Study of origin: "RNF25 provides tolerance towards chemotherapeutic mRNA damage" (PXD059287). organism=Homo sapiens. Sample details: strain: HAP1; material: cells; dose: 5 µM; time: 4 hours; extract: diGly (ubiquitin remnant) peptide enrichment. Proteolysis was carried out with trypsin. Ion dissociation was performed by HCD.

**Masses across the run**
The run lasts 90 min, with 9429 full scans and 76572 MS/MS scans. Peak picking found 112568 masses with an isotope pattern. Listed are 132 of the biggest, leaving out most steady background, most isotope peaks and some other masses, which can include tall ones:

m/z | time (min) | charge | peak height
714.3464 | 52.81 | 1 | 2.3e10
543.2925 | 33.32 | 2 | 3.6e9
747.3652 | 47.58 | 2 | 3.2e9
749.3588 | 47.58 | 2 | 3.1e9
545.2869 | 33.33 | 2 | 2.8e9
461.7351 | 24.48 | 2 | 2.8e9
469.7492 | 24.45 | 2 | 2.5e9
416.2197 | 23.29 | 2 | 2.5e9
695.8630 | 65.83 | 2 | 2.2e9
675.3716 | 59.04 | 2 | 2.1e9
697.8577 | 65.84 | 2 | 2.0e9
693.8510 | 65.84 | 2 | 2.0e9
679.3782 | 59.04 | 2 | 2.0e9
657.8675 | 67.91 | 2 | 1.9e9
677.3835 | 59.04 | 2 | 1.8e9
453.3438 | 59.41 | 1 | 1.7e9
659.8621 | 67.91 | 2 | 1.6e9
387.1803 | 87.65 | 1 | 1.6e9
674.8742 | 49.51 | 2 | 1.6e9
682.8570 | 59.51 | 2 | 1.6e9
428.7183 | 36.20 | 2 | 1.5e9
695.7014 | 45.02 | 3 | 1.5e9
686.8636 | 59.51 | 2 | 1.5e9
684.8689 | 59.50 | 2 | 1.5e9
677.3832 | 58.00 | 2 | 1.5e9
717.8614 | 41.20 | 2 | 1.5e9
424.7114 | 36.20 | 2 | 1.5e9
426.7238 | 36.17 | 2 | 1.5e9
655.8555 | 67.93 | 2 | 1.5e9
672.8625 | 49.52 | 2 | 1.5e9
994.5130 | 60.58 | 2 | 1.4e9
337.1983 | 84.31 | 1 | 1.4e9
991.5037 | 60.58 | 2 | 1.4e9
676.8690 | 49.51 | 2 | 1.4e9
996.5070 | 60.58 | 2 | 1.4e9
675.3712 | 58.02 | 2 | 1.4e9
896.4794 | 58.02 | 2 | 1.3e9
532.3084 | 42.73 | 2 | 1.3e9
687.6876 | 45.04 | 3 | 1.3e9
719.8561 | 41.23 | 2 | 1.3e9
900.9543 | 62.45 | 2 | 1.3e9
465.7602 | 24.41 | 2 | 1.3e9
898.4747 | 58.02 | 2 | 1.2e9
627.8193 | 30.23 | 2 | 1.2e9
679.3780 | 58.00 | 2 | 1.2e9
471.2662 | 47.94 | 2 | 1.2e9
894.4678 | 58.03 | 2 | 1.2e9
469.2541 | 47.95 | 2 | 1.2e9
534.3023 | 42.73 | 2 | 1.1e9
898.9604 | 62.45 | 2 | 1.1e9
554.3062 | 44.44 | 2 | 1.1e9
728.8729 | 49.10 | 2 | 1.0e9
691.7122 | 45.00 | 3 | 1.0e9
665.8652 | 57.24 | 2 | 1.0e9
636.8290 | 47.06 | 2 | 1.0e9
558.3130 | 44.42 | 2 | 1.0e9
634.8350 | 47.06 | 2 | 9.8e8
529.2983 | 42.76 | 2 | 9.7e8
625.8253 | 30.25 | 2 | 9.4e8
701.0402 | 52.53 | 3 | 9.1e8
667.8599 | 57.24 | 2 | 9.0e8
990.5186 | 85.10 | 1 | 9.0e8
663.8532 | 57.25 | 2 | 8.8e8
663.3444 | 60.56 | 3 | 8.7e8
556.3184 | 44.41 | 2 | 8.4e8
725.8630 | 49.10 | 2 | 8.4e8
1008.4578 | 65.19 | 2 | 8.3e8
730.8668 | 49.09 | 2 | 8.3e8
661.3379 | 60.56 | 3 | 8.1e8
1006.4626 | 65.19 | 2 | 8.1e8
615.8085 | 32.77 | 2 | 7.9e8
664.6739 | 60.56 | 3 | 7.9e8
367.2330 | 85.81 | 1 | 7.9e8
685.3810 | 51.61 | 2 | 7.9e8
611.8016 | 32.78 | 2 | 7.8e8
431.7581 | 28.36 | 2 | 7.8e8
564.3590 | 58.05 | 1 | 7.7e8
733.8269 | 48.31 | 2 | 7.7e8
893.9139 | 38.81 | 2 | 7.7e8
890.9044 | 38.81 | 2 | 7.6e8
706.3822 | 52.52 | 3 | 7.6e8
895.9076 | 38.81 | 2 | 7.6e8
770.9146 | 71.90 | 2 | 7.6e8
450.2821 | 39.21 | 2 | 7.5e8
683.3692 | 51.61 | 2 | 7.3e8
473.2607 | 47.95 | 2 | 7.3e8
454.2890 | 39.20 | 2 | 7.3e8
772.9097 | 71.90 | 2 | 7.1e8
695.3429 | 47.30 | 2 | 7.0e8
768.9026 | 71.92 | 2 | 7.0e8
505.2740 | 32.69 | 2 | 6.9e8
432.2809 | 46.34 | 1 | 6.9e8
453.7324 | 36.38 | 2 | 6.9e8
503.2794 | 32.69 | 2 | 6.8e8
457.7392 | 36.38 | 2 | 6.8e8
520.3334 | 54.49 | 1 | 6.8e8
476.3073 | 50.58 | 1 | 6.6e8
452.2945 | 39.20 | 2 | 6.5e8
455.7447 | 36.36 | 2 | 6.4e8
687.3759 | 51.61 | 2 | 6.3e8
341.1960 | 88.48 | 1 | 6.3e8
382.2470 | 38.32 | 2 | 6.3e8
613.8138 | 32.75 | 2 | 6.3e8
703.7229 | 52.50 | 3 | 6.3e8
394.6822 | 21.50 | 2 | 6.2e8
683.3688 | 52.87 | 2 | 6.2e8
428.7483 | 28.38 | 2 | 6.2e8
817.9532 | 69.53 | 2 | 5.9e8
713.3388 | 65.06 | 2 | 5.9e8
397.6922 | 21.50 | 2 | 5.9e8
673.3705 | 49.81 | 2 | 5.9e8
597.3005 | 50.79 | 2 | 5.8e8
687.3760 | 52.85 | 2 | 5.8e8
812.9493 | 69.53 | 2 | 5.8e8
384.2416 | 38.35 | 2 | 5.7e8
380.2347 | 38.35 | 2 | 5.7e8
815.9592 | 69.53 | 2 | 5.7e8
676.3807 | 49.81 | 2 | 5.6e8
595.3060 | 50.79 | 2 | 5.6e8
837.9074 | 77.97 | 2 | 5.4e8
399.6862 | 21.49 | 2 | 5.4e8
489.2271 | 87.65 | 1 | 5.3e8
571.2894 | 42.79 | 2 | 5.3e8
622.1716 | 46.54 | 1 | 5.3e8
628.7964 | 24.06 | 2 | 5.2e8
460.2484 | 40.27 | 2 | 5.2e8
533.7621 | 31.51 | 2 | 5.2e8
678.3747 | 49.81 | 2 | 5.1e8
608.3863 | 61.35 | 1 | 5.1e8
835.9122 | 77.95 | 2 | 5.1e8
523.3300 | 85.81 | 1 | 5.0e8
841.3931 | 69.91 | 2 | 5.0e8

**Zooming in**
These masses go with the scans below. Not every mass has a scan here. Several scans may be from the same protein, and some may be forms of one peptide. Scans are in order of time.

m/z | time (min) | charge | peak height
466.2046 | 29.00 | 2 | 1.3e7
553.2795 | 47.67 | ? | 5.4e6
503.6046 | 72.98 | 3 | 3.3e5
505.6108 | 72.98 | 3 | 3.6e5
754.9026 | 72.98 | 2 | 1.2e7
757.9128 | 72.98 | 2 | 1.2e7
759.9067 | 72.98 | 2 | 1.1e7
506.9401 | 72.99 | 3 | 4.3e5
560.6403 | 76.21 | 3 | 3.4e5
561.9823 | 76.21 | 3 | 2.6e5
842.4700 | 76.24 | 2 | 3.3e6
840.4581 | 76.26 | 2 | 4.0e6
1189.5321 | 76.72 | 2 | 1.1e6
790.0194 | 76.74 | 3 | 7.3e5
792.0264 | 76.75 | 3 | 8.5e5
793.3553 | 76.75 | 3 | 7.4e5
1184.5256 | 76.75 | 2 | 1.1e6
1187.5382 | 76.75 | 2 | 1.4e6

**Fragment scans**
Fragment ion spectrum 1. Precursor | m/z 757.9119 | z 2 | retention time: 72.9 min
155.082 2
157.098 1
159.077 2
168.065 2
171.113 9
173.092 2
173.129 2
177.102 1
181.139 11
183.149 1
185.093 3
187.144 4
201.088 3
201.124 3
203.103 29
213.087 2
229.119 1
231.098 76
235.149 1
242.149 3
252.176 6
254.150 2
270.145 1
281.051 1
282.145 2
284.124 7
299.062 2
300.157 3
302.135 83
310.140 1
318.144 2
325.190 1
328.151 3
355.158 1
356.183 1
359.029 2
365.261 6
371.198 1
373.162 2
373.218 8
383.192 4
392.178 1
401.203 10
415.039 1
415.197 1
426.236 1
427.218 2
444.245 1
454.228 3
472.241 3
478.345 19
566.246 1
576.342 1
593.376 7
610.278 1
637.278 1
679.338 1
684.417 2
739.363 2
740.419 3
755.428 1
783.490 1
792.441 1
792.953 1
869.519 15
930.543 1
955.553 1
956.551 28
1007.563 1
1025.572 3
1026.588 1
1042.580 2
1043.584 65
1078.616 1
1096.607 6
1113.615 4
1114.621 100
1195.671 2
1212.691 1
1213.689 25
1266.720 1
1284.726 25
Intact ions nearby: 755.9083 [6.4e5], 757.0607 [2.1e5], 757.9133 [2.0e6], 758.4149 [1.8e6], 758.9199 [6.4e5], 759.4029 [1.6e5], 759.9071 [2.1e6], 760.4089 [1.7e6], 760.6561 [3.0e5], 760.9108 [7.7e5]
Possible sequences:
- TEAVASSLYDILAR[+6.0201], 0.99
What each peak is: 181.139 y1, 252.176 y2, 365.261 y3, 478.345 y4, 593.376 y5, 869.519 y7, 956.551 y8, 1043.584 y9, 1114.621 y10, 1213.689 y11, 1284.726 y12, 231.098 b2, 302.135 b3, 401.203 b4, 472.241 b5, 235.149 y2-NH3, 576.342 y5-NH3, 1025.572 y9-H2O, 1096.607 y10-H2O, 1195.671 y11-H2O, 1266.720 y12-H2O, 213.087 b2-H2O, 284.124 b3-H2O, 383.192 b4-H2O, 454.228 b5-H2O, 203.103 a2, 444.245 a5, 159.077 int AS, 171.113 int AV, 173.092 int EA-CO, 173.129 int SL-CO, 201.088 int EA, 201.124 int SL, 229.119 int DI, 242.149 int AVA, 282.145 int EAV-H2O, 300.157 int EAV

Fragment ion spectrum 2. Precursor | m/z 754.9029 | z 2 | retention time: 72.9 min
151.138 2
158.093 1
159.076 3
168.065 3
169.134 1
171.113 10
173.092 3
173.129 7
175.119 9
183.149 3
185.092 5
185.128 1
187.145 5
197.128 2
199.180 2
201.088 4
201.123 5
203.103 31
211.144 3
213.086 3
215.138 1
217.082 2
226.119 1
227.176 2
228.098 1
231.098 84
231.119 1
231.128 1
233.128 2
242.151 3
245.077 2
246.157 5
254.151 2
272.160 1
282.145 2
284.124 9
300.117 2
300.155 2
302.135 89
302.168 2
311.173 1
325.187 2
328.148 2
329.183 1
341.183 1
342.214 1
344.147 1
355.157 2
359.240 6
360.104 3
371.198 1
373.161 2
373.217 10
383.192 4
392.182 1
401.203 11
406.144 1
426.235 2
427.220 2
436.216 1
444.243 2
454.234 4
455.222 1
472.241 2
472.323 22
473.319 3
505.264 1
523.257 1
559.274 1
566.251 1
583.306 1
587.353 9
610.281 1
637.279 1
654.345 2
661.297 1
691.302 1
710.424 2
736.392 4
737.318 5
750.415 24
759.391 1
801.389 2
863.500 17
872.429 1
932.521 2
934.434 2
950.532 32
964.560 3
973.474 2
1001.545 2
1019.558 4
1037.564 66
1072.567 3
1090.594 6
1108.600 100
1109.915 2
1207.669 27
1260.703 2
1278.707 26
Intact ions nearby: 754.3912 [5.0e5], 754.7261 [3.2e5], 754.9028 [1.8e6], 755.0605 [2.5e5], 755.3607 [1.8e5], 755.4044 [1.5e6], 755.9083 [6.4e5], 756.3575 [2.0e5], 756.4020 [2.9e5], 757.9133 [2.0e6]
Against scan 1, the neutral mass is about 6.02 Da lighter. The peaks in common include that scan's b2, b3, b4 and b5. Shifted by that mass: that scan's y1 to 175.119, y2 to 246.157, y3 to 359.240, y4 to 472.323, y5 to 587.353.
Possible sequences:
- TEAVASSLYDILAR, 0.99
What each peak is: 175.119 y1, 246.157 y2, 359.240 y3, 472.323 y4, 587.353 y5, 750.415 y6, 863.500 y7, 950.532 y8, 1037.564 y9, 1108.600 y10, 1207.669 y11, 1278.707 y12, 231.098 b2, 302.135 b3, 401.203 b4, 472.241 b5, 559.274 b6, 759.391 b8, 158.093 y1-NH3, 342.214 y3-NH3, 932.521 y8-H2O, 1019.558 y9-H2O, 1090.594 y10-H2O, 1260.703 y12-H2O, 213.086 b2-H2O, 284.124 b3-H2O, 383.192 b4-H2O, 454.234 b5-H2O, 203.103 a2, 444.243 a5, 159.076 int AS, 171.113 int AV, 173.092 int EA-CO, 173.129 int SL-CO, 185.128 int LA, 199.180 int IL-CO, 201.088 int EA, 201.123 int SL, 227.176 int IL, 242.151 int AVA, 282.145 int EAV-H2O, 300.155 int EAV, 329.183 int AVAS, 392.182 int LYD, 505.264 int LYDI

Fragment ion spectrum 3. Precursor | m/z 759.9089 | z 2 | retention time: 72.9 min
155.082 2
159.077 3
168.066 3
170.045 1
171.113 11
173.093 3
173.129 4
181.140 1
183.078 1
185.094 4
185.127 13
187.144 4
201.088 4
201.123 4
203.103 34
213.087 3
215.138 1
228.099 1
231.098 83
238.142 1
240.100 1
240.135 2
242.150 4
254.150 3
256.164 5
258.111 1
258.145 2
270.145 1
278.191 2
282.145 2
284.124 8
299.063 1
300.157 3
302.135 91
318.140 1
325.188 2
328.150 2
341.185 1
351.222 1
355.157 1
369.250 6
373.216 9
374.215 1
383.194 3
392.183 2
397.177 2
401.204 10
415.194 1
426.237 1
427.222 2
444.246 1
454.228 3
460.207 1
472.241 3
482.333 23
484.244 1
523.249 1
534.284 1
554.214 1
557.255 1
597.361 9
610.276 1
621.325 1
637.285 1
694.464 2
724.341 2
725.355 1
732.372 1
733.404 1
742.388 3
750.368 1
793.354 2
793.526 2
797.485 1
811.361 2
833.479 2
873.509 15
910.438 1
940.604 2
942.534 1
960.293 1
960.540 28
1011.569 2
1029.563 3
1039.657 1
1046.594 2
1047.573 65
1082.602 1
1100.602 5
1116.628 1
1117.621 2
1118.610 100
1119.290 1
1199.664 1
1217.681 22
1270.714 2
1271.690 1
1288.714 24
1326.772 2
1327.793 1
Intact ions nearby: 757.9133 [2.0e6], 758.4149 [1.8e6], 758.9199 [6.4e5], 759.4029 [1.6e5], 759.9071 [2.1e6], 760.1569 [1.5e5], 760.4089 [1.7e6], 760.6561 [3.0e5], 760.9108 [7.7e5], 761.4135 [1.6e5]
Compared with scan 2, the neutral mass is about 10.01 Da heavier. Recurring here: scan 2's b2, b3, b4 and b5. Moved by the same mass: that scan's y1 to 185.127, y2 to 256.164, y3 to 369.250, y4 to 482.333, y5 to 597.361.
Possible sequences:
- TEAVASSLYDILAR[+10.0083], 0.99
What each peak is: 185.127 y1, 256.164 y2, 369.250 y3, 482.333 y4, 597.361 y5, 873.509 y7, 960.540 y8, 1047.573 y9, 1118.610 y10, 1217.681 y11, 1288.714 y12, 231.098 b2, 302.135 b3, 401.204 b4, 472.241 b5, 942.534 y8-H2O, 1029.563 y9-H2O, 1100.602 y10-H2O, 1199.664 y11-H2O, 1270.714 y12-H2O, 1271.690 y12-NH3, 213.087 b2-H2O, 284.124 b3-H2O, 383.194 b4-H2O, 454.228 b5-H2O, 203.103 a2, 444.246 a5, 159.077 int AS, 171.113 int AV, 173.093 int EA-CO, 173.129 int SL-CO, 183.078 int EA-H2O, 201.088 int EA, 201.123 int SL, 240.135 int VAS-H2O, 242.150 int AVA, 258.145 int VAS, 282.145 int EAV-H2O, 300.157 int EAV, 392.183 int LYD

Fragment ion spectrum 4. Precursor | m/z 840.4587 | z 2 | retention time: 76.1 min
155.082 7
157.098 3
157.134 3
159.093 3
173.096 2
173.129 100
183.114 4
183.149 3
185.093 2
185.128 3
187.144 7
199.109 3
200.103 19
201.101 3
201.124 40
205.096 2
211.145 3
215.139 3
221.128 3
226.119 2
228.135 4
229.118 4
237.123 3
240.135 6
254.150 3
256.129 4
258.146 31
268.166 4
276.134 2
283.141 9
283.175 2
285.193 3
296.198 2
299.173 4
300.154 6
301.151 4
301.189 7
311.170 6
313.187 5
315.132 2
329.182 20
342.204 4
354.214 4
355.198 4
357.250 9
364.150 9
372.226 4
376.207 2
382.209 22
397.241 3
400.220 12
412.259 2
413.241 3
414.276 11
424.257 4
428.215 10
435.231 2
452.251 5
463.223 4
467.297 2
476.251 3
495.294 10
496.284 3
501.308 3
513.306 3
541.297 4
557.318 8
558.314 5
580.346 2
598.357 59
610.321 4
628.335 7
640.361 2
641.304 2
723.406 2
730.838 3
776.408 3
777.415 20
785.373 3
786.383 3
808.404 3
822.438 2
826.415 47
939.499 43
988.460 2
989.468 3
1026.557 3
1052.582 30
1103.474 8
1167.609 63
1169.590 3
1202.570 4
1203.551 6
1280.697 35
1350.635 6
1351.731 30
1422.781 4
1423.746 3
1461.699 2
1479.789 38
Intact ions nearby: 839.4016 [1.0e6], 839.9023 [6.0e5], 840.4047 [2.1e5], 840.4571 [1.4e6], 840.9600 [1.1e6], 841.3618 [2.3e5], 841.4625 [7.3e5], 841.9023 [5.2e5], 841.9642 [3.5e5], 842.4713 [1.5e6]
Possible sequences:
- TVGAALDILC[+125.0477]PSGPIK, 0.90
What each peak is: 357.250 y3, 414.276 y4, 501.308 y5, 598.357 y6, 826.415 y7, 939.499 y8, 1052.582 y9, 1167.609 y10, 1280.697 y11, 1351.731 y12, 1422.781 y13, 1479.789 y14, 201.124 b2, 258.146 b3, 329.182 b4, 400.220 b5, 513.306 b6, 628.335 b7, 397.241 y4-NH3, 580.346 y6-H2O, 808.404 y7-H2O, 183.114 b2-H2O, 240.135 b3-H2O, 311.170 b4-H2O, 382.209 b5-H2O, 495.294 b6-H2O, 610.321 b7-H2O, 723.406 b8-H2O, 173.129 a2, 301.189 a4, 372.226 a5, 155.082 int GP, 157.098 int VG, 157.134 int AL-CO, 183.149 int PI-CO, 185.093 int PS, 185.128 int AL, 200.103 int GAA, 211.145 int PI, 228.135 int VGA, 229.118 int LD, 268.166 int GPI, 299.173 int VGAA, 300.154 int ALD, 313.187 int GAAL, 342.204 int LDI, 355.198 int SGPI, 413.241 int ALDI, 452.251 int PSGPI

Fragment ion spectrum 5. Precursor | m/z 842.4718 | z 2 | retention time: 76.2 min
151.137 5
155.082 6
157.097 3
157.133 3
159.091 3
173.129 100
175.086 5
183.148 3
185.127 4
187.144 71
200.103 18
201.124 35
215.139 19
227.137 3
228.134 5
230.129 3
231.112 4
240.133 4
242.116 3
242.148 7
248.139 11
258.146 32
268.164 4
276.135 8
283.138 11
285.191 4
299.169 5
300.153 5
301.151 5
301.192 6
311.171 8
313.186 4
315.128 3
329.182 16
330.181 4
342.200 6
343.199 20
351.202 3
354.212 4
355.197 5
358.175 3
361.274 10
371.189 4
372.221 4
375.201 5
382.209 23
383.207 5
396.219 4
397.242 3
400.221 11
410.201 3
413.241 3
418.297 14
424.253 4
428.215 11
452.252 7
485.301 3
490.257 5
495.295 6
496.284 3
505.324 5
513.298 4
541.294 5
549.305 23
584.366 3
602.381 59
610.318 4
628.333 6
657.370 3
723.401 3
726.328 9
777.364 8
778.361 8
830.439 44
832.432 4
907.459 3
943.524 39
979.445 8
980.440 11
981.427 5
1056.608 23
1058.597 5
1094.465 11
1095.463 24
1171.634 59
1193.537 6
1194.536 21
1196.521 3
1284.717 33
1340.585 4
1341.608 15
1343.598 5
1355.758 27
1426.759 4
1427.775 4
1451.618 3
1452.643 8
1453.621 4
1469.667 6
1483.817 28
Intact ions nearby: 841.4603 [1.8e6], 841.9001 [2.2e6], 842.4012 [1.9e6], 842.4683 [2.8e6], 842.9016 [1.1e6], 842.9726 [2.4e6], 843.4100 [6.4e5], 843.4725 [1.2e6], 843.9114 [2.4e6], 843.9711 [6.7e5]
Against scan 4, this peptide measures about 4.03 Da heavier. Recurring here: that scan's b2, b3, b4, b5 and b7. Moved by the same mass: that scan's y3 to 361.274, y4 to 418.297, y5 to 505.324, y6 to 602.381, y7 to 830.439.
Possible sequences:
- TVGAALDILC[+125.0477]PSGPIK[+4.0251], 0.90
What each peak is: 151.137 y1, 361.274 y3, 418.297 y4, 505.324 y5, 602.381 y6, 830.439 y7, 943.524 y8, 1056.608 y9, 1171.634 y10, 1284.717 y11, 1355.758 y12, 1483.817 y14, 201.124 b2, 258.146 b3, 329.182 b4, 400.221 b5, 628.333 b7, 584.366 y6-H2O, 240.133 b3-H2O, 311.171 b4-H2O, 382.209 b5-H2O, 495.295 b6-H2O, 610.318 b7-H2O, 723.401 b8-H2O, 173.129 a2, 155.082 int GP, 157.097 int VG, 157.133 int AL-CO, 185.127 int AL, 200.103 int GAA, 228.134 int VGA, 242.116 int PSG, 268.164 int GPI, 313.186 int GAAL, 355.197 int SGPI, 413.241 int ALDI, 452.252 int PSGPI

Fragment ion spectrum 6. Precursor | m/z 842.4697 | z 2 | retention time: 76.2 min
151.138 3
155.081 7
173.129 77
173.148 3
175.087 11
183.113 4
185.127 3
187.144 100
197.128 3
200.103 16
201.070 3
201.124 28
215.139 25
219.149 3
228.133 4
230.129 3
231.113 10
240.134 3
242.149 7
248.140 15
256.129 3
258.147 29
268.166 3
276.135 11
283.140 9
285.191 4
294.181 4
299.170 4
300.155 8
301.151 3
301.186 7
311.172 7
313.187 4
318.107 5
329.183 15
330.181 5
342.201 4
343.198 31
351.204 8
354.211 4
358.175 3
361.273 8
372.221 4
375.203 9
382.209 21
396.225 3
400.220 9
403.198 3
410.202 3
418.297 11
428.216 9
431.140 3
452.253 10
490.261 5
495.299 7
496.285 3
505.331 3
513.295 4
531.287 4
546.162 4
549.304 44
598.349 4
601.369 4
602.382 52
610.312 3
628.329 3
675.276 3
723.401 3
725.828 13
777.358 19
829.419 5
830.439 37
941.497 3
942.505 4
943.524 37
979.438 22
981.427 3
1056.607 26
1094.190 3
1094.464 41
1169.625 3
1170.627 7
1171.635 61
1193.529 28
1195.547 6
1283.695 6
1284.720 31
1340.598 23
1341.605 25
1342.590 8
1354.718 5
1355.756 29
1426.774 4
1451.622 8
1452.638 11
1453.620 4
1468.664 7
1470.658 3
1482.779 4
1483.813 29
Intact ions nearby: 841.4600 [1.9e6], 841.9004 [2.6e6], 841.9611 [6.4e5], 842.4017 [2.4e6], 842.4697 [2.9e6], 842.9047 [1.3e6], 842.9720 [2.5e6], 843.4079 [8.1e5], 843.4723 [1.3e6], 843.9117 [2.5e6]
The same precursor as scan 5 and at about the same time. Shared peaks include scan 5's y6, y7, y8, y9, y10, y11, y12 and y14.
Possible sequences:
- TVGAALDILC[+125.0477]PSGPIK[+4.0251], 0.90
What each peak is: 151.138 y1, 361.273 y3, 418.297 y4, 505.331 y5, 602.382 y6, 830.439 y7, 943.524 y8, 1056.607 y9, 1171.635 y10, 1284.720 y11, 1355.756 y12, 1483.813 y14, 201.124 b2, 258.147 b3, 329.183 b4, 400.220 b5, 628.329 b7, 183.113 b2-H2O, 240.134 b3-H2O, 311.172 b4-H2O, 382.209 b5-H2O, 723.401 b8-H2O, 173.129 a2, 301.186 a4, 155.081 int GP, 185.127 int AL, 200.103 int GAA, 228.133 int VGA, 268.166 int GPI, 299.170 int VGAA, 300.155 int ALD, 313.187 int GAAL, 342.201 int LDI, 452.253 int PSGPI

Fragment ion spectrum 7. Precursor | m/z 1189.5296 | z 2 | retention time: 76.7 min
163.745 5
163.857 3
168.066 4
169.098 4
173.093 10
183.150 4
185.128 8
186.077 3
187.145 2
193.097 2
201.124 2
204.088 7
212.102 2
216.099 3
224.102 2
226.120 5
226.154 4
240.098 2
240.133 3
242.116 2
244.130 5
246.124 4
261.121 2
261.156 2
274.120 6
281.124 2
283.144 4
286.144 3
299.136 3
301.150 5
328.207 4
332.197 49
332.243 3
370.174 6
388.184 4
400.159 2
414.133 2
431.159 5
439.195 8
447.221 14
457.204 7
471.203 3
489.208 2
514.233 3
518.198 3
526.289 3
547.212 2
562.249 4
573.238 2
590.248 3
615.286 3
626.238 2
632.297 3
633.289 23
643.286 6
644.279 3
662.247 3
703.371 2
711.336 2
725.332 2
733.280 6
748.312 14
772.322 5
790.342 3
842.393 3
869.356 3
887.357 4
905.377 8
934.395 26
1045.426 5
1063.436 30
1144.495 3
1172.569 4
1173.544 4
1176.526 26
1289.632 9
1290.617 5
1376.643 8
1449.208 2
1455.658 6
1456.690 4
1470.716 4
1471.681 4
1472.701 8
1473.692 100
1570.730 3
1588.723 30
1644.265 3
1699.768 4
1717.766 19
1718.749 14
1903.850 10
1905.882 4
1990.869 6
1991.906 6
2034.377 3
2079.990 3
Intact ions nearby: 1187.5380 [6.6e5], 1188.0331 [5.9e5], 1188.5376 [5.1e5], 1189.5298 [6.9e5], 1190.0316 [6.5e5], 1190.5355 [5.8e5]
Possible sequences:
- TAAGSSWEDPSLLEWDADDFR[+10.0083], 0.99
What each peak is: 185.128 y1, 332.197 y2, 447.221 y3, 562.249 y4, 633.289 y5, 748.312 y6, 934.395 y7, 1063.436 y8, 1176.526 y9, 1376.643 y11, 1473.692 y12, 1588.723 y13, 1717.766 y14, 1903.850 y15, 1990.869 y16, 173.093 b2, 244.130 b3, 301.150 b4, 388.184 b5, 790.342 b8, 905.377 b9, 615.286 y5-H2O, 1045.426 y8-H2O, 1570.730 y13-H2O, 1699.768 y14-H2O, 226.120 b3-H2O, 283.144 b4-H2O, 370.174 b5-H2O, 457.204 b6-H2O, 643.286 b7-H2O, 772.322 b8-H2O, 887.357 b9-H2O, 201.124 int SL, 216.099 int AGS, 246.124 int SW-CO, 274.120 int SW, 431.159 int WED

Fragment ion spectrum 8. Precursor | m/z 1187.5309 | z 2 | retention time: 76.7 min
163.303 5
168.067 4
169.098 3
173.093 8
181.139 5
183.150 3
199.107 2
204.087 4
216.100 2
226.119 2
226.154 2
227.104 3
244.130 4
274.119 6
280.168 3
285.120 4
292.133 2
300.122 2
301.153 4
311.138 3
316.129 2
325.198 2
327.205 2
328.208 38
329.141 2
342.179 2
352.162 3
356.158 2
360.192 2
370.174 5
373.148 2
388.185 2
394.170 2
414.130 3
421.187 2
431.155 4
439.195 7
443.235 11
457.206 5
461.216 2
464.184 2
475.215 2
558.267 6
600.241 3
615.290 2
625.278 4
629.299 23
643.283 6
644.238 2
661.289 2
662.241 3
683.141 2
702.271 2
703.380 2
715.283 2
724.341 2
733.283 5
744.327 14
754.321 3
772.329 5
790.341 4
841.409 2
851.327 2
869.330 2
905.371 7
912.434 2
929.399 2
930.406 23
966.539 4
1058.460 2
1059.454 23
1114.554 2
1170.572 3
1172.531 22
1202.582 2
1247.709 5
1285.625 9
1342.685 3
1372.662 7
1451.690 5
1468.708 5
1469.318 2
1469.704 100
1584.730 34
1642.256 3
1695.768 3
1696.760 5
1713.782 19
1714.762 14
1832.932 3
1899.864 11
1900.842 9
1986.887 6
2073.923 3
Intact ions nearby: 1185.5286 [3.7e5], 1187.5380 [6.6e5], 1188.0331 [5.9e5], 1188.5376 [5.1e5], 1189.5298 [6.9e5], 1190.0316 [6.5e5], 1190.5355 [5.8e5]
Against scan 7, this peptide measures about 4.00 Da lighter. Recurring here: scan 7's b2, b3, b4, b5, b8 and b9. Shifted by that mass: scan 7's y2 to 328.208, y3 to 443.235, y5 to 629.299, y6 to 744.327, y7 to 930.406.
Possible sequences:
- TAAGSSWEDPSLLEWDADDFR[+6.0201], 0.99
What each peak is: 181.139 y1, 328.208 y2, 443.235 y3, 558.267 y4, 629.299 y5, 744.327 y6, 930.406 y7, 1059.454 y8, 1172.531 y9, 1285.625 y10, 1372.662 y11, 1469.704 y12, 1584.730 y13, 1713.782 y14, 1899.864 y15, 1986.887 y16, 2073.923 y17, 173.093 b2, 244.130 b3, 301.153 b4, 388.185 b5, 475.215 b6, 661.289 b7, 790.341 b8, 905.371 b9, 1451.690 y12-H2O, 1695.768 y14-H2O, 1696.760 y14-NH3, 226.119 b3-H2O, 370.174 b5-H2O, 457.206 b6-H2O, 643.283 b7-H2O, 772.329 b8-H2O, 360.192 a5, 216.100 int AGS, 274.119 int SW, 300.122 int DPS, 316.129 int WE, 431.155 int WED

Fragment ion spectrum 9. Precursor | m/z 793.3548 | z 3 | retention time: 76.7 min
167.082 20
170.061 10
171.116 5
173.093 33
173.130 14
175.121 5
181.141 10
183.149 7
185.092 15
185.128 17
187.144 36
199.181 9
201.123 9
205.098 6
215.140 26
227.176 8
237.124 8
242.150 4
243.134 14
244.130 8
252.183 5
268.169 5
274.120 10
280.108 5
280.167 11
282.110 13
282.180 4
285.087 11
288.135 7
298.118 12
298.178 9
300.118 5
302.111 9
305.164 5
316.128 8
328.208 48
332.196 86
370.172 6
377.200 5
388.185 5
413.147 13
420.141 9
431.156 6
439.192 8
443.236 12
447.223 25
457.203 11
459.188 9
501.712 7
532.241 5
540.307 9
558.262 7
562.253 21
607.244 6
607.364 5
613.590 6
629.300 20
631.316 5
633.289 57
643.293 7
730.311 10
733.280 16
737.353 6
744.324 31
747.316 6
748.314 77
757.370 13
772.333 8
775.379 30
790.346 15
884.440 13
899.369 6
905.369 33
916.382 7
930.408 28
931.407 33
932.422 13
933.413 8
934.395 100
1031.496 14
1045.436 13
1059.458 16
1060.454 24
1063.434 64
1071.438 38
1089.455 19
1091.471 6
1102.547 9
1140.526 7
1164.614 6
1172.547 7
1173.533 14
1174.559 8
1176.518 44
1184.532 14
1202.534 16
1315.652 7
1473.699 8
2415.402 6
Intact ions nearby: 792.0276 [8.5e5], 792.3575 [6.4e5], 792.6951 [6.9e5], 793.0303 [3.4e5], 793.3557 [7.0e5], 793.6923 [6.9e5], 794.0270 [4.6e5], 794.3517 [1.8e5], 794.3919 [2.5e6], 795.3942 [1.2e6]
Same neutral mass as scan 7, at another charge and at about the same time. Recurring here: scan 7's y3, y4, y5, y6, y7, y8, y9 and y12.
Possible sequences:
- TAAGSSWEDPSLLEWDADDFR[+10.0083], 0.99
What each peak is: 185.128 y1, 332.196 y2, 447.223 y3, 562.253 y4, 633.289 y5, 748.314 y6, 934.395 y7, 1063.434 y8, 1176.518 y9, 1473.699 y12, 737.353 y12(2+), 173.093 b2, 244.130 b3, 388.185 b5, 790.346 b8, 905.369 b9, 1089.455 b11, 1202.534 b12, 730.311 y6-H2O, 916.382 y7-H2O, 459.188 y7-NH3(2+), 1045.436 y8-H2O, 1059.458 y18-NH3(2+), 370.172 b5-H2O, 457.203 b6-H2O, 643.293 b7-H2O, 772.333 b8-H2O, 1071.438 b11-H2O, 1184.532 b12-H2O, 167.082 int PS-H2O, 173.130 int SL-CO, 185.092 int PS, 199.181 int LL-CO, 201.123 int SL, 215.140 int LE-CO, 227.176 int LL, 243.134 int LE, 274.120 int SW, 280.167 int PSL-H2O, 282.110 int DPS-H2O, 288.135 int WE-CO, 298.118 int WE-H2O, 298.178 int PSL, 300.118 int DPS, 316.128 int WE, 413.147 int WED-H2O, 431.156 int WED, 540.307 int PSLLE

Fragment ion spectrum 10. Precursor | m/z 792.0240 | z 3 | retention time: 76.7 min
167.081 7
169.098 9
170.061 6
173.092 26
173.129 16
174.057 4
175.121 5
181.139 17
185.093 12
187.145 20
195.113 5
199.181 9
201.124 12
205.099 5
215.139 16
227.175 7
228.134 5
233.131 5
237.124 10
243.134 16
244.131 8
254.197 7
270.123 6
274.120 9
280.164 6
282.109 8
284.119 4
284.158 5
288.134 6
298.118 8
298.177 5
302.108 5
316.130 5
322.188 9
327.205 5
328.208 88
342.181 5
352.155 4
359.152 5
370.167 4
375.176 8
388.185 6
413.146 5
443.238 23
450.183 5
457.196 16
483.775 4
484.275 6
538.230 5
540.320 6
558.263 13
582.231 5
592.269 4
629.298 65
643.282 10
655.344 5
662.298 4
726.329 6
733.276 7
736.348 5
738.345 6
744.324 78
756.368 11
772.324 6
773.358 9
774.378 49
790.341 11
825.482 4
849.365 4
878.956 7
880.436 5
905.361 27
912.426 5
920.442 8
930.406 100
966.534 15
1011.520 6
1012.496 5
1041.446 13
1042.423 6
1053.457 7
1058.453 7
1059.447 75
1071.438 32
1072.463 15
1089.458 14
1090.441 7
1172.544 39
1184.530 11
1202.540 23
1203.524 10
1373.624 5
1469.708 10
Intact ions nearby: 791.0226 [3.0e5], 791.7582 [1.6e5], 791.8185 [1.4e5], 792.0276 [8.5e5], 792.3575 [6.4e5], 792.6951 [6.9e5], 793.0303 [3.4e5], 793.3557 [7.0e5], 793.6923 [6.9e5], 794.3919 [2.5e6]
The same neutral mass as scan 8, in a different charge state and at about the same time. The peaks in common include that scan's y3, y4, y5, y6, y7, y8, y9 and y12.
Possible sequences:
- TAAGSSWEDPSLLEWDADDFR[+6.0201], 0.99
What each peak is: 181.139 y1, 328.208 y2, 443.238 y3, 558.263 y4, 629.298 y5, 744.324 y6, 930.406 y7, 1059.447 y8, 1172.544 y9, 1469.708 y12, 173.092 b2, 244.131 b3, 388.185 b5, 790.341 b8, 905.361 b9, 1089.458 b11, 1202.540 b12, 726.329 y6-H2O, 1041.446 y8-H2O, 1042.423 y8-NH3, 370.167 b5-H2O, 643.282 b7-H2O, 772.324 b8-H2O, 1071.438 b11-H2O, 1184.530 b12-H2O, 167.081 int PS-H2O, 173.129 int SL-CO, 185.093 int PS, 199.181 int LL-CO, 201.124 int SL, 215.139 int LE-CO, 227.175 int LL, 243.134 int LE, 274.120 int SW, 288.134 int WE-CO, 298.118 int WE-H2O, 298.177 int PSL, 316.130 int WE

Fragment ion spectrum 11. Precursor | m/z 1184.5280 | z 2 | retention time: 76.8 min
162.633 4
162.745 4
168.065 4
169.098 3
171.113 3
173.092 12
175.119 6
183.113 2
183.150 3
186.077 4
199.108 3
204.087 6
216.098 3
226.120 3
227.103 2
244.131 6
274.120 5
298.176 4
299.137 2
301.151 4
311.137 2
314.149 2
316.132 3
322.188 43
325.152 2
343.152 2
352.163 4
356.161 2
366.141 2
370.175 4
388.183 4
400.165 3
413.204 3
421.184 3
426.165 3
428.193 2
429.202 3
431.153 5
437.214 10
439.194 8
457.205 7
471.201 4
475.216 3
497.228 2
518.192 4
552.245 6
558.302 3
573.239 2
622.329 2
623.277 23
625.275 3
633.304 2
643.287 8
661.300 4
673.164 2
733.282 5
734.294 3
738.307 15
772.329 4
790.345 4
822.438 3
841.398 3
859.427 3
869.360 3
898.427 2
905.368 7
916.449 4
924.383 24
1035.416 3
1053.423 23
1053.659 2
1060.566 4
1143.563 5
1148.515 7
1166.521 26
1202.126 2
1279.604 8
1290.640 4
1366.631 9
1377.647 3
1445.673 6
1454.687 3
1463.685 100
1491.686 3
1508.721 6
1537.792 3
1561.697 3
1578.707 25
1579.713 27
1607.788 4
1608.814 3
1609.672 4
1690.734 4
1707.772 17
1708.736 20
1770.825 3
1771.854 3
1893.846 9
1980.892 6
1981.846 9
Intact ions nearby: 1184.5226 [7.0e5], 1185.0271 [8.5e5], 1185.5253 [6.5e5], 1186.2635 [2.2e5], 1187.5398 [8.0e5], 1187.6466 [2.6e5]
Against scan 8, this peptide measures about 6.01 Da lighter. The peaks in common include scan 8's b2, b3, b4, b5, b6, b7, b8 and b9. Shifted by that mass: scan 8's y6 to 738.307, y7 to 924.383, y9 to 1166.521, y10 to 1279.604, y11 to 1366.631.
Possible sequences:
- TAAGSSWEDPSLLEWDADDFR, 0.99
What each peak is: 175.119 y1, 322.188 y2, 437.214 y3, 552.245 y4, 623.277 y5, 738.307 y6, 924.383 y7, 1053.423 y8, 1166.521 y9, 1279.604 y10, 1366.631 y11, 1463.685 y12, 1578.707 y13, 1707.772 y14, 1893.846 y15, 1980.892 y16, 173.092 b2, 244.131 b3, 301.151 b4, 388.183 b5, 475.216 b6, 661.300 b7, 790.345 b8, 905.368 b9, 1035.416 y8-H2O, 1148.515 y9-H2O, 1445.673 y12-H2O, 1561.697 y13-NH3, 1690.734 y14-NH3, 226.120 b3-H2O, 370.175 b5-H2O, 457.205 b6-H2O, 643.287 b7-H2O, 772.329 b8-H2O, 633.304 a7, 216.098 int AGS, 274.120 int SW, 298.176 int PSL, 316.132 int WE, 413.204 int DPSL, 518.192 int SWED, 1579.713 y13 iso1

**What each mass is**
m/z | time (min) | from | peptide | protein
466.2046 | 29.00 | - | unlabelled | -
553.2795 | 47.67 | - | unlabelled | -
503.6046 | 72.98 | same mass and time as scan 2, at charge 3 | TEAVASSLYDILAR | GLB1
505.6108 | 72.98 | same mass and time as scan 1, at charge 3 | TEAVASSLYDILAR[+6.0201] | GLB1
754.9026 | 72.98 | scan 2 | TEAVASSLYDILAR | GLB1
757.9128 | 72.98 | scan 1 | TEAVASSLYDILAR[+6.0201] | GLB1
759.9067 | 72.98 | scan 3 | TEAVASSLYDILAR[+10.0083] | GLB1
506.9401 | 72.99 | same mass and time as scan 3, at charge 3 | TEAVASSLYDILAR[+10.0083] | GLB1
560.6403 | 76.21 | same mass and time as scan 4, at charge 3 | TVGAALDILC[+125.0477]PSGPIK | GLB1
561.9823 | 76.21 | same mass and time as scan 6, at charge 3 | TVGAALDILC[+125.0477]PSGPIK[+4.0251] | GLB1
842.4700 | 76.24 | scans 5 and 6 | TVGAALDILC[+125.0477]PSGPIK[+4.0251] | GLB1
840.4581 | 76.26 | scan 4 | TVGAALDILC[+125.0477]PSGPIK | GLB1
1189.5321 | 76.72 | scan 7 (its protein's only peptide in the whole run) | TAAGSSWEDPSLLEWDADDFR[+10.0083] | RBM42 (rests on one peptide)
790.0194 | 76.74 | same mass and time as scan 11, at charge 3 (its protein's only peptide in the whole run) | TAAGSSWEDPSLLEWDADDFR | RBM42 (rests on one peptide)
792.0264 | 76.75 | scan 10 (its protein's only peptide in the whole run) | TAAGSSWEDPSLLEWDADDFR[+6.0201] | RBM42 (rests on one peptide)
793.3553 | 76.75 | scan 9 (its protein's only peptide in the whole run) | TAAGSSWEDPSLLEWDADDFR[+10.0083] | RBM42 (rests on one peptide)
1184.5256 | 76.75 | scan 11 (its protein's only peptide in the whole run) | TAAGSSWEDPSLLEWDADDFR | RBM42 (rests on one peptide)
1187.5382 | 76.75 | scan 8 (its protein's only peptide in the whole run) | TAAGSSWEDPSLLEWDADDFR[+6.0201] | RBM42 (rests on one peptide)

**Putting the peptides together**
- Scans 1, 2, 3, 4, 5 and 6: 2 peptides of Beta-galactosidase (GLB1, P16278). These scans cover residues 286-299 and 384-399 of its 677 residues.